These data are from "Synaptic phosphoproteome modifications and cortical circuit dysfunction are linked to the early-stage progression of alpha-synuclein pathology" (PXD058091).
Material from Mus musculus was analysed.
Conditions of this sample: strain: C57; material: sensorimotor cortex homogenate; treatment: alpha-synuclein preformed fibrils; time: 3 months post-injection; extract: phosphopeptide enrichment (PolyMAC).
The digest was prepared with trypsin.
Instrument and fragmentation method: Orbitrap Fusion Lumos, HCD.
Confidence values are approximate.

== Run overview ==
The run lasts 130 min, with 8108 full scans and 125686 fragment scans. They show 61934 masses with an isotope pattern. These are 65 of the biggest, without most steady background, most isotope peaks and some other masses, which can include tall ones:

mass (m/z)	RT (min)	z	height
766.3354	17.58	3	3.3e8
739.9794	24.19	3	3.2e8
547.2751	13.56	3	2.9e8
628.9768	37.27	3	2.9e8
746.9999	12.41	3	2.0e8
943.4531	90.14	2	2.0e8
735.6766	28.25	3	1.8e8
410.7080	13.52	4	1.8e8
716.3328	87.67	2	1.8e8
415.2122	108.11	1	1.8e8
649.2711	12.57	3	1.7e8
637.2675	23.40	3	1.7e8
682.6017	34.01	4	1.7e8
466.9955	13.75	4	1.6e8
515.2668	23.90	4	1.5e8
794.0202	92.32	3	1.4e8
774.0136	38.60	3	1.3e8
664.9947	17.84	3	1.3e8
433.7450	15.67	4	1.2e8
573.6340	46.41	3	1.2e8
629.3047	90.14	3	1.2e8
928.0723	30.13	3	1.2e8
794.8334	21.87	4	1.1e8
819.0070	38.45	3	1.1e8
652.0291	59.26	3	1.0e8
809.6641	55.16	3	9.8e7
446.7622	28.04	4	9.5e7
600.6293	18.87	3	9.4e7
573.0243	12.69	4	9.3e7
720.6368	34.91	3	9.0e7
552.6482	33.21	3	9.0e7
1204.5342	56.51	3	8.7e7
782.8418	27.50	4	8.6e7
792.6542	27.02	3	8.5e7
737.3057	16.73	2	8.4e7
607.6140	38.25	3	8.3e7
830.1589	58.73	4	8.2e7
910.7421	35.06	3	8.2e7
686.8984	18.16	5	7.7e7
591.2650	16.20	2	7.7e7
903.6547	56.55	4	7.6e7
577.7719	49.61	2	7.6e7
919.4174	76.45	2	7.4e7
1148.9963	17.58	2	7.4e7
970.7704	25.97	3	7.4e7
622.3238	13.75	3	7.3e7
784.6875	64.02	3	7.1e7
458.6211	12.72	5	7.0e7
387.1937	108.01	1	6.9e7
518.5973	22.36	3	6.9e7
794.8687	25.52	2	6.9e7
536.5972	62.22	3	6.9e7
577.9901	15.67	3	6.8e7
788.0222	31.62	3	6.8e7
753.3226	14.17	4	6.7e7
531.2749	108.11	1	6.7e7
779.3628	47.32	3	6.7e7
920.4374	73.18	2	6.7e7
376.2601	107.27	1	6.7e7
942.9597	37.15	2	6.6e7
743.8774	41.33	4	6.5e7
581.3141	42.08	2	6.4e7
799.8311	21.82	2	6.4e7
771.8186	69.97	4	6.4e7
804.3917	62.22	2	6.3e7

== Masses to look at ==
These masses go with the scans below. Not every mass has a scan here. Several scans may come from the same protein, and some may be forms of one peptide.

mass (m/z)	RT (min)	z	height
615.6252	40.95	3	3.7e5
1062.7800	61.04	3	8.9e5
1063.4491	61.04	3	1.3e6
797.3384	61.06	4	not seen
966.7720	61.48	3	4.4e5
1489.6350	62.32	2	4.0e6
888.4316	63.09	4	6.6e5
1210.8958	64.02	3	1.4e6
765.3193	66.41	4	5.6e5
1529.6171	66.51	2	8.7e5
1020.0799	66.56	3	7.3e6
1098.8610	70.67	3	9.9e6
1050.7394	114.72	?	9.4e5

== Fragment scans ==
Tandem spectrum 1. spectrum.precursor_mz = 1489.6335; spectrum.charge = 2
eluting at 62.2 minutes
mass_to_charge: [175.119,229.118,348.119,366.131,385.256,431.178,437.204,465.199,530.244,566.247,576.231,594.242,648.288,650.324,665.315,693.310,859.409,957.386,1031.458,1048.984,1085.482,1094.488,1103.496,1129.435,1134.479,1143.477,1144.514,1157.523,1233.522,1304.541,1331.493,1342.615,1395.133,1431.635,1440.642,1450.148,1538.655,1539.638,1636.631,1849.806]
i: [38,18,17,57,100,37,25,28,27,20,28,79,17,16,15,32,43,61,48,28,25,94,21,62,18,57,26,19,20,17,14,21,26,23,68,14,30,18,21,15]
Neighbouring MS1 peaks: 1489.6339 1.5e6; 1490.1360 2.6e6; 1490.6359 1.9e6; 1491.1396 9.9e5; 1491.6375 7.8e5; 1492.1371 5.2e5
Peptide: YSDVEVPASVTGHSFASDGDSGTC[+57.0215]S[+79.9663]PLR
Est. probability: 80%
Runners-up: YSDVEVPASVTGHSFASDGDSGT[+79.9663]C[+57.0215]SPLR [5%]
These differ only in where the modification sits.
From: Alpha-adducin (Add1, Q9QYC0)
Explained peaks (top candidate): 385.256: y3; 1094.488: y22-H3PO4++; 594.242: b5; 1440.642: p-H3PO4++; 1129.435: y10; 957.386: y8; 366.131: b3; 1143.477: y22++; 1031.458: y10-H3PO4; 859.409: y8-H3PO4; 175.119: y1; 431.178: int SDVE; 693.310: b6; 1538.655: y15-H3PO4; 576.231: b5-H2O; 465.199: b4; 437.204: a4; 1636.631: y15; 566.247: a5; 1233.522: y12-H3PO4; 229.118: int VE; 1134.479: y22-H2O++; 348.119: b3-H2O; 665.315: a6; 1331.493: y12

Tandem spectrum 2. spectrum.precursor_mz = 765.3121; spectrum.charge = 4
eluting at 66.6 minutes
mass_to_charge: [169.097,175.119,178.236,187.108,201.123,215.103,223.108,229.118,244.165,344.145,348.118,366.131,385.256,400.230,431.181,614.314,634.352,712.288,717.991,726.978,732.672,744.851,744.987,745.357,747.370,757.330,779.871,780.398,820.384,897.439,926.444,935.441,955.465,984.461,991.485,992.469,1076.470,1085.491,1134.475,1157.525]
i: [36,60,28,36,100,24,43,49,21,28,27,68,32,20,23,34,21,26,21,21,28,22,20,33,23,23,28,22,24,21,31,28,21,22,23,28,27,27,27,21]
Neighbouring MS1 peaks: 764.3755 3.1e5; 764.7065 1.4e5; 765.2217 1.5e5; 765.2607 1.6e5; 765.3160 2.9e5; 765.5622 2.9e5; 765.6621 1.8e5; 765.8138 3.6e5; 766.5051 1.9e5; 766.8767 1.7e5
Peptide: YSDVEVPASVTGHSFASDGDS[+79.9663]GTC[+57.0215]S[+79.9663]PLR
Est. probability: 15%
Runners-up: YSDVEVPAS[+79.9663]VTGHSFASDGDSGTC[+57.0215]S[+79.9663]PLR [15%]; YSDVEVPASVTGHSFAS[+79.9663]DGDSGTC[+57.0215]S[+79.9663]PLR [10%]; YSDVEVPASVTGHS[+79.9663]FASDGDSGTC[+57.0215]S[+79.9663]PLR [5%]
These differ only in where the modification sits.
From: Alpha-adducin (Add1, Q9QYC0), if the peptide is right
Explained peaks (top candidate): 366.131: b3; 175.119: y1; 223.108: a2; 614.314: y5-H3PO4; 385.256: y3; 779.871: b15-H2O++; 344.145: int DVE; 1134.475: y22-H3PO4++; 348.118: b3-H2O; 712.288: y5

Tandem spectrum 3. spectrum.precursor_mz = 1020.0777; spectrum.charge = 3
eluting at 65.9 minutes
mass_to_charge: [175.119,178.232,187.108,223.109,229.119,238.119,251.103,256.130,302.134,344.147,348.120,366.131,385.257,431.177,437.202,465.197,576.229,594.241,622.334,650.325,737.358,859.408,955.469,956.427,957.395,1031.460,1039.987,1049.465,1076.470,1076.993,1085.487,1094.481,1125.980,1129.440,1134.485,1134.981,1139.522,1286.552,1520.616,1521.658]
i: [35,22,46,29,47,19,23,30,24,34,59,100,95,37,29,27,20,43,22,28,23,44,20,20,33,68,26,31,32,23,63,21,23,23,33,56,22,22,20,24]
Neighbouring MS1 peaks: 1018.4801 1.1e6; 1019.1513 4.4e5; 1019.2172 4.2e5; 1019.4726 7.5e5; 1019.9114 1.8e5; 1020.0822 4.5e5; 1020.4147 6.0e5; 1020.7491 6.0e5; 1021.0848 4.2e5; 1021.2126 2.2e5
Peptide: YSDVEVPASVTGHSFAS[+79.9663]DGDSGTC[+57.0215]S[+79.9663]PLR
Est. probability: 55%
Runners-up: YSDVEVPASVTGHS[+79.9663]FASDGDSGTC[+57.0215]S[+79.9663]PLR [10%]; YSDVEVPASVTGHSFAS[+79.9663]DGDSGT[+79.9663]C[+57.0215]SPLR [10%]; YSDVEVPAS[+79.9663]VTGHSFASDGDSGTC[+57.0215]S[+79.9663]PLR [5%]
These differ only in where the modification sits.
From: Alpha-adducin (Add1, Q9QYC0), if the peptide is right
Explained peaks (top candidate): 366.131: b3; 385.257: y3; 1031.460: y10-H3PO4; 348.120: b3-H2O; 1134.981: y22-H3PO4++ M+1; 229.119: int VE; 187.108: int SV; 859.408: y8-H3PO4; 594.241: b5; 431.177: int SDVE; 175.119: y1; 344.147: int DVE; 957.395: y8; 1134.485: y22-H3PO4++; 256.130: int PAS; 223.109: a2; 437.202: a4; 465.197: b4; 302.134: int SDV; 251.103: b2; 1129.440: y10; 576.229: b5-H2O; 238.119: int PAS-H2O

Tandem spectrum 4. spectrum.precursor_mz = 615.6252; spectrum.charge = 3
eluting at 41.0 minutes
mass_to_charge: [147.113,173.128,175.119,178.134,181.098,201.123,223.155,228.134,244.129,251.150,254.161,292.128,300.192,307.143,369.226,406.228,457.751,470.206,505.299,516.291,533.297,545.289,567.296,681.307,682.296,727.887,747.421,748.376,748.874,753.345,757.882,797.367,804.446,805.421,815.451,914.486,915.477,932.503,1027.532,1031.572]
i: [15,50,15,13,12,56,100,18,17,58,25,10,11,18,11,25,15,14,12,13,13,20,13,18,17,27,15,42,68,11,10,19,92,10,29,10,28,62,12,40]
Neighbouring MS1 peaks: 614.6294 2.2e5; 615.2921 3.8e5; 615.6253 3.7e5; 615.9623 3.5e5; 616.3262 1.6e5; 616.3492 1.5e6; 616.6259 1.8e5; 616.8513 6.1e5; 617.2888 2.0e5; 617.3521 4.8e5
Peptide: MMDRS[+79.9663]LVQGELVTASK
Est. probability: 90%
From: Alpha-adducin (Add1, Q9QYC0)
Explained peaks: 804.446: y8; 932.503: y9; 1031.572: y10; 915.477: y9-NH3; 406.228: y4; 797.367: b14-H2O++; 147.113: y1; 747.421: y7; 457.751: y9-H2O++; 516.291: y10++; 505.299: y5; 914.486: y9-H2O

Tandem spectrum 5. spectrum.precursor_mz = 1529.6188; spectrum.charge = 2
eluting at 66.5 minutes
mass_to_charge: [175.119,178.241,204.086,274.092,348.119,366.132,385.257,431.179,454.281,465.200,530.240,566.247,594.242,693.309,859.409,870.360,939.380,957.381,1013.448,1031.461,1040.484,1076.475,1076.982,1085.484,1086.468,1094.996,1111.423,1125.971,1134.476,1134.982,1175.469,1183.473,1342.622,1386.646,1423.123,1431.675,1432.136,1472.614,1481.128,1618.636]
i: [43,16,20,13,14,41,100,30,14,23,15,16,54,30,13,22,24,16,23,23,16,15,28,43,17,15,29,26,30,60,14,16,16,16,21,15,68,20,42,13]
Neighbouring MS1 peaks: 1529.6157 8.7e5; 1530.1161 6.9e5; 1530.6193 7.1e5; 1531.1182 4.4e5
Peptide: YSDVEVPASVTGHSFAS[+79.9663]DGDSGTC[+57.0215]S[+79.9663]PLR
Est. probability: 65%
Runners-up: YSDVEVPASVTGHS[+79.9663]FASDGDSGTC[+57.0215]S[+79.9663]PLR [15%]
These differ only in where the modification sits.
From: Alpha-adducin (Add1, Q9QYC0), if the peptide is right
Explained peaks (top candidate): 385.257: y3; 1134.982: y22-H3PO4++ M+1; 594.242: b5; 175.119: y1; 366.132: b3; 1134.476: y22-H3PO4++; 431.179: int SDVE; 693.309: b6; 1111.423: y10-H2O; 939.380: y8-H2O; 465.200: b4; 1031.461: y10-H3PO4; 870.360: y7; 1342.622: b13; 1183.473: y22++; 566.247: a5; 957.381: y8; 454.281: y4-H3PO4; 348.119: b3-H2O; 1618.636: y15-H3PO4; 859.409: y8-H3PO4

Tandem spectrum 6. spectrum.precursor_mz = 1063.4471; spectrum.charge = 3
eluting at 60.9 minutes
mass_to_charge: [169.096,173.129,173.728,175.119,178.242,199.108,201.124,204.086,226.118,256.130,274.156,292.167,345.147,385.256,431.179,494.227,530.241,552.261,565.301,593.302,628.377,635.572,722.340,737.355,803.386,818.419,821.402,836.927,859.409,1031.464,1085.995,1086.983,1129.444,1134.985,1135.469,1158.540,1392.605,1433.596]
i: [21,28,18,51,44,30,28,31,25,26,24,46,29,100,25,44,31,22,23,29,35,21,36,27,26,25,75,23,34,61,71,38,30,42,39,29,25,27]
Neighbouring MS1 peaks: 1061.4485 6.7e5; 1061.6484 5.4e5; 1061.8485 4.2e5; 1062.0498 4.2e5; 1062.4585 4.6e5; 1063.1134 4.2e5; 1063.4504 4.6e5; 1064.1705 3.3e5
Peptide: KYSDVEVPASVTGHSFAS[+79.9663]DGDSGTC[+57.0215]S[+79.9663]PLR via the M+2 peak
Est. probability: 40%
Runners-up: KYSDVEVPASVTGHS[+79.9663]FASDGDSGTC[+57.0215]S[+79.9663]PLR via the M+2 peak [20%]; KYSDVEVPAS[+79.9663]VTGHSFASDGDSGTC[+57.0215]S[+79.9663]PLR via the M+2 peak [5%]; KYSDVEVPASVTGHSFAS[+79.9663]DGDS[+79.9663]GTC[+57.0215]SPLR via the M+2 peak [5%]
These differ only in where the modification sits.
From: Alpha-adducin (Add1, Q9QYC0), if the peptide is right
Explained peaks (top candidate): 385.256: y3; 821.402: b7; 1031.464: y10-H3PO4; 175.119: y1; 292.167: b2; 494.227: b4; 722.340: b6; 859.409: y8-H3PO4; 1129.444: y10; 593.302: b5; 173.129: int VT-CO; 201.124: int VT; 256.130: int PAS; 803.386: b7-H2O; 431.179: int SDVE; 274.156: b2-H2O; 565.301: a5; 552.261: y4; 169.096: int PA

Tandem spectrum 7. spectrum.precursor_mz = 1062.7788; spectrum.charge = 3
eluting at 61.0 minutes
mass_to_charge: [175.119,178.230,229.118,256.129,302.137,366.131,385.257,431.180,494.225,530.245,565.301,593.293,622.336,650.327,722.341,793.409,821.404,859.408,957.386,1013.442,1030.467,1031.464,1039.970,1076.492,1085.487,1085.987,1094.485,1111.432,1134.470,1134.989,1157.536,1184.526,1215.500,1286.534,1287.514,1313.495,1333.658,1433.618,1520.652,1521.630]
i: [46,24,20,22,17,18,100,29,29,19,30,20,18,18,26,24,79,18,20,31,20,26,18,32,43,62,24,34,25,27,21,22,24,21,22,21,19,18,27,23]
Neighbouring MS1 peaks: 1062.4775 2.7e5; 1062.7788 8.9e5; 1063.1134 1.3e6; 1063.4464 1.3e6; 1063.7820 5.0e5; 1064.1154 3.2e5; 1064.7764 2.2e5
Peptide: KYSDVEVPASVTGHSFAS[+79.9663]DGDSGTC[+57.0215]S[+79.9663]PLR
Est. probability: 65%
Runners-up: KYSDVEVPASVTGHS[+79.9663]FASDGDSGTC[+57.0215]S[+79.9663]PLR [10%]; KYSDVEVPASVTGHSFAS[+79.9663]DGDS[+79.9663]GTC[+57.0215]SPLR [5%]; KYSDVEVPASVTGHSFAS[+79.9663]DGDSGT[+79.9663]C[+57.0215]SPLR [5%]
These differ only in where the modification sits.
From: Alpha-adducin (Add1, Q9QYC0)
Explained peaks (top candidate): 385.257: y3; 821.404: b7; 175.119: y1; 1111.432: y10-H2O; 565.301: a5; 431.180: int SDVE; 494.225: b4; 1031.464: y10-H3PO4; 722.341: b6; 1134.470: y22-H3PO4++; 793.409: a7; 256.129: int PAS; 1313.495: y12-H3PO4; 229.118: int VE; 593.293: b5; 957.386: y8; 1333.658: b13; 859.408: y8-H3PO4; 366.131: int YSD; 302.137: int SDV

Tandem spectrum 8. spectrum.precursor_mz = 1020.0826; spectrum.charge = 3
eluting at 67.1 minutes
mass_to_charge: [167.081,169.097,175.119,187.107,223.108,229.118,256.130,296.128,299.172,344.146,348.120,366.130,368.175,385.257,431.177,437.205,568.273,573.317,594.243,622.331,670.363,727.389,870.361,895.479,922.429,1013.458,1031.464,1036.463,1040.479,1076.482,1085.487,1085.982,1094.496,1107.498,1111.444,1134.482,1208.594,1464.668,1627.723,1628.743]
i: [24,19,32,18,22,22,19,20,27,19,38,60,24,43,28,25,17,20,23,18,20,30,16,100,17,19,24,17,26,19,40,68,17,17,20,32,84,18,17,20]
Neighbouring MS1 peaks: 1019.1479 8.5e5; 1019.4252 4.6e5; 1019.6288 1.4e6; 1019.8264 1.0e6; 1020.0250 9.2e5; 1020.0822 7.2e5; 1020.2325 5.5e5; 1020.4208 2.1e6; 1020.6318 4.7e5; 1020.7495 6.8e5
Peptide: YSDVEVPASVTGHSFAS[+79.9663]DGDSGTC[+57.0215]S[+79.9663]PLR
Est. probability: 55%
Runners-up: YSDVEVPASVTGHSFASDGDS[+79.9663]GTC[+57.0215]S[+79.9663]PLR [5%]; YSDVEVPASVTGHS[+79.9663]FASDGDSGTC[+57.0215]S[+79.9663]PLR [5%]; YSDVEVPASVTGHSFAS[+79.9663]DGDSGT[+79.9663]C[+57.0215]SPLR [5%]
These differ only in where the modification sits.
From: Alpha-adducin (Add1, Q9QYC0), if the peptide is right
Explained peaks (top candidate): 366.130: b3; 385.257: y3; 348.120: b3-H2O; 175.119: y1; 1134.482: y22-H3PO4++; 431.177: int SDVE; 1031.464: y10-H3PO4; 594.243: b5; 223.108: a2; 344.146: int DVE; 256.130: int PAS; 870.361: y7

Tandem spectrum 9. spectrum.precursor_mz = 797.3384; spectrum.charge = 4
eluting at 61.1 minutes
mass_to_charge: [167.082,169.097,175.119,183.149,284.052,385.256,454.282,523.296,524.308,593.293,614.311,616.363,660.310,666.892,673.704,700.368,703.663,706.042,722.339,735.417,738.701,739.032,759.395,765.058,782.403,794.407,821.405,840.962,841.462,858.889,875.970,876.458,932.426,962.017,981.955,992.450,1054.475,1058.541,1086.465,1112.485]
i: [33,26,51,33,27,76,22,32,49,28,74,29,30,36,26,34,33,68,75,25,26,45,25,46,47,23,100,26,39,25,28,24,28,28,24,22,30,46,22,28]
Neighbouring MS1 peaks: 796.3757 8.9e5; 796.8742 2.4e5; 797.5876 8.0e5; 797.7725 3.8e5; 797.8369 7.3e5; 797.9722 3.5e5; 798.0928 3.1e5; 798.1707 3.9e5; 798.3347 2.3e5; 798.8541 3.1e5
Peptide: KYSDVEVPASVTGHSFASDGDS[+79.9663]GTC[+57.0215]S[+79.9663]PLR
Est. probability: 35%
Runners-up: KYSDVEVPASVTGHSFAS[+79.9663]DGDSGTC[+57.0215]S[+79.9663]PLR [20%]; KYSDVEVPAS[+79.9663]VTGHSFASDGDSGTC[+57.0215]S[+79.9663]PLR [15%]; KYSDVEVPASVTGHS[+79.9663]FASDGDSGTC[+57.0215]S[+79.9663]PLR [5%]
These differ only in where the modification sits.
From: Alpha-adducin (Add1, Q9QYC0), if the peptide is right
Explained peaks (top candidate): 821.405: b7; 385.256: y3; 722.339: b6; 614.311: y5-H3PO4; 175.119: y1; 593.293: b5; 454.282: y4-H3PO4

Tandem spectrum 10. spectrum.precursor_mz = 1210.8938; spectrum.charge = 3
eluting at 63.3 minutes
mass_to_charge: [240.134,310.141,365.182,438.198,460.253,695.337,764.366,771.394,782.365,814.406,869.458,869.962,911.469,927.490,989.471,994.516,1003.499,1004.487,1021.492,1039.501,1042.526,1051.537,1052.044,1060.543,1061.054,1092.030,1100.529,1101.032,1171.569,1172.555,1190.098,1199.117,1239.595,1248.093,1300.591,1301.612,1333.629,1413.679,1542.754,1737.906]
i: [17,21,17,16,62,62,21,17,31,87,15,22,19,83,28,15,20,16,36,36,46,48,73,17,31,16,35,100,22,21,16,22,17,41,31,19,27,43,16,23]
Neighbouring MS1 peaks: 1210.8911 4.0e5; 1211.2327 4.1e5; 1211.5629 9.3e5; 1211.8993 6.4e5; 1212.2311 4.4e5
Peptide: EKSPPDQSAVPNT[+79.9663]PPST[+79.9663]PVKLEEDLPQEPTSR
Est. probability: 60%
Runners-up: EKSPPDQSAVPNT[+79.9663]PPS[+79.9663]TPVKLEEDLPQEPTSR [25%]
These differ only in where the modification sits.
From: Alpha-adducin (Add1, Q9QYC0), if the peptide is right
Explained peaks (top candidate): 814.406: y7; 927.490: y8; 1052.044: y19-H3PO4++ M+1; 460.253: y4; 1051.537: y19-H3PO4++; 1042.526: y9; 1413.679: y12; 1021.492: b10-H2O; 1039.501: b10; 1100.529: y19++; 1300.591: y11; 782.365: b7; 1333.629: b13-H3PO4; 1737.906: y15; 1171.569: y10; 869.962: y15++ M+1; 310.141: int PPD; 764.366: b7-H2O; 240.134: b2-H2O; 771.394: y13++; 1092.030: y19-NH3++; 438.198: int PPDQ; 869.458: y15++

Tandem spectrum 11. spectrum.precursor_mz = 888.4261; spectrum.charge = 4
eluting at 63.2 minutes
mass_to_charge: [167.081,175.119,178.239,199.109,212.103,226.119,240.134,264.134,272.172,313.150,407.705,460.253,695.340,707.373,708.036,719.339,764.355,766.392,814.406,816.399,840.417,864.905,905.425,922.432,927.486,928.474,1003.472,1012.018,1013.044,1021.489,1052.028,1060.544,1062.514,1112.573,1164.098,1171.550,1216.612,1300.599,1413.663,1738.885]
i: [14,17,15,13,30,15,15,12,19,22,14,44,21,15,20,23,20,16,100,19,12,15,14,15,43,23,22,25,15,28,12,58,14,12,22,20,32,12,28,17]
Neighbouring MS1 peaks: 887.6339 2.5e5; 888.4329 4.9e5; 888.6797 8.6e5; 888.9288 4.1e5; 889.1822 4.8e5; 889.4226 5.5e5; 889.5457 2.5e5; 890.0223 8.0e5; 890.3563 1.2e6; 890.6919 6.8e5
Peptide: EKS[+79.9663]PPDQSAVPNTPPSTPVKLEEDLPQEPTSR
Est. probability: 75%
Runners-up: EKSPPDQS[+79.9663]AVPNTPPSTPVKLEEDLPQEPTSR [15%]
These differ only in where the modification sits.
From: Alpha-adducin (Add1, Q9QYC0)
Explained peaks (top candidate): 814.406: y7; 1060.544: y19++; 460.253: y4; 927.486: y8; 1216.612: y22++; 212.103: int PN; 1021.489: b10-H3PO4; 1413.663: y12; 1012.018: y18++; 313.150: int PNT; 764.355: b7-H3PO4; 1171.550: y10; 175.119: y1; 922.432: b9-H3PO4; 226.119: int PQ; 240.134: b2-H2O; 707.373: y19+++; 407.705: y7++; 199.109: int TP; 1300.599: y11; 1052.028: y19-NH3++

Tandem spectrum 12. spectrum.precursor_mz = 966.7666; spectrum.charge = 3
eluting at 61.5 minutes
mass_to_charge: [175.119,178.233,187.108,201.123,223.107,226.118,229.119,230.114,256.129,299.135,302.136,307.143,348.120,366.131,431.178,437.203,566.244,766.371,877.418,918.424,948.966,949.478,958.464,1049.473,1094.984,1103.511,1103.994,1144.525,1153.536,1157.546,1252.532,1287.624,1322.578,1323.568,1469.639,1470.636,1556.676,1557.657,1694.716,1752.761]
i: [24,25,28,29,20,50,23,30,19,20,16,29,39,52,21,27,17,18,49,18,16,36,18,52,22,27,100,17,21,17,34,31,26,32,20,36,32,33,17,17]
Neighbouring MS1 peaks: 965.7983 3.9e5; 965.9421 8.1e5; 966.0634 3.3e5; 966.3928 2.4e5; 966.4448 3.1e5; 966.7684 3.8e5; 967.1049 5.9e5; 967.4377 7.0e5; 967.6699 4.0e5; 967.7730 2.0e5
Peptide: YSDVEVPASVTGHSFASDGDSGTC[+57.0215]SPLR
Est. probability: 90%
From: Alpha-adducin (Add1, Q9QYC0)
Explained peaks: 366.131: b3; 1049.473: y10; 877.418: y8; 348.120: b3-H2O; 1556.676: y15; 1103.511: y22++; 1322.578: y13; 175.119: y1; 1094.984: y22-NH3++; 431.178: int SDVE; 223.107: a2; 1469.639: y14; 256.129: int PAS; 1144.525: y23-NH3++; 302.136: int SDV

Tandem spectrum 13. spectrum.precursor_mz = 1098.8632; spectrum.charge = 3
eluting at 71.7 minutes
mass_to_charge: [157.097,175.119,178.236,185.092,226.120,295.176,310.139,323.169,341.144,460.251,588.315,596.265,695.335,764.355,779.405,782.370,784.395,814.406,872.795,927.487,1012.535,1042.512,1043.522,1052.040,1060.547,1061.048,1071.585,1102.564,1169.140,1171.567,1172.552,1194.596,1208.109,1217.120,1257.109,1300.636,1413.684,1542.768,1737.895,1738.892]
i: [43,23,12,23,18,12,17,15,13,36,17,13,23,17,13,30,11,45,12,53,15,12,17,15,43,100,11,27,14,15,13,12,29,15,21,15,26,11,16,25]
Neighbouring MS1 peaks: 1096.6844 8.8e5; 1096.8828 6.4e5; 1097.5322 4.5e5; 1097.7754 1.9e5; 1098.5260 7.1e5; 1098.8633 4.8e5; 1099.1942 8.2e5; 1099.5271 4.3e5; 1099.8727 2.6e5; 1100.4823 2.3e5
Peptide: SPPDQSAVPNT[+79.9663]PPSTPVKLEEDLPQEPTSR via the M+1 peak
Est. probability: 65%
Runners-up: SPPDQS[+79.9663]AVPNTPPSTPVKLEEDLPQEPTSR via the M+1 peak [15%]
These differ only in where the modification sits.
From: Alpha-adducin (Add1, Q9QYC0), if the peptide is right
Explained peaks (top candidate): 1061.048: y19++ M+1; 927.487: y8; 814.406: y7; 157.097: a2; 1060.547: y19++; 460.251: y4; 782.370: b8; 1413.684: y12; 1738.892: y15 M+1; 185.092: b2; 175.119: y1; 226.120: int PQ; 1043.522: y9 M+1; 310.139: int PPD; 764.355: b8-H2O; 1737.895: y15; 1171.567: y10; 1052.040: y19-NH3++; 341.144: int PDQ; 596.265: int PPDQSA; 1042.512: y9

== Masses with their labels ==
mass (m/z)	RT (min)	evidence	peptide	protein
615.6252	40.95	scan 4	MMDRS[+79.9663]LVQGELVTASK	Add1
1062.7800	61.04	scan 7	KYSDVEVPASVTGHSFAS[+79.9663]DGDSGTC[+57.0215]S[+79.9663]PLR (site uncertain)	Add1
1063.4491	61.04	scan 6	KYSDVEVPASVTGHSFAS[+79.9663]DGDSGTC[+57.0215]S[+79.9663]PLR via the M+2 peak (only a guess)	Add1, if the peptide is right
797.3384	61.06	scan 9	KYSDVEVPASVTGHSFASDGDS[+79.9663]GTC[+57.0215]S[+79.9663]PLR (only a guess)	Add1, if the peptide is right
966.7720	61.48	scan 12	YSDVEVPASVTGHSFASDGDSGTC[+57.0215]SPLR	Add1
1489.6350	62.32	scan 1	YSDVEVPASVTGHSFASDGDSGTC[+57.0215]S[+79.9663]PLR (site uncertain)	Add1
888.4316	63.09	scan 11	EKS[+79.9663]PPDQSAVPNTPPSTPVKLEEDLPQEPTSR (site uncertain)	Add1
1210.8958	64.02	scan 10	EKSPPDQSAVPNT[+79.9663]PPST[+79.9663]PVKLEEDLPQEPTSR (uncertain)	Add1, if the peptide is right
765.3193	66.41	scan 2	YSDVEVPASVTGHSFASDGDS[+79.9663]GTC[+57.0215]S[+79.9663]PLR (only a guess)	Add1, if the peptide is right
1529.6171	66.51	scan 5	YSDVEVPASVTGHSFAS[+79.9663]DGDSGTC[+57.0215]S[+79.9663]PLR (uncertain)	Add1, if the peptide is right
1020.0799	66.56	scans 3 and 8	YSDVEVPASVTGHSFAS[+79.9663]DGDSGTC[+57.0215]S[+79.9663]PLR (uncertain)	Add1, if the peptide is right
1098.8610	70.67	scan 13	SPPDQSAVPNT[+79.9663]PPSTPVKLEEDLPQEPTSR via the M+1 peak (uncertain)	Add1, if the peptide is right
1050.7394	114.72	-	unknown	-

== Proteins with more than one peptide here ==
- Scans 1, 4, 7, 11 and 12: 4 peptides of Alpha-adducin (Add1, Q9QYC0). These scans cover residues 406-434, 528-543 and 598-629 of its 735 residues. Scans 2, 3, 5, 6, 8, 9, 10 and 13 may belong here too.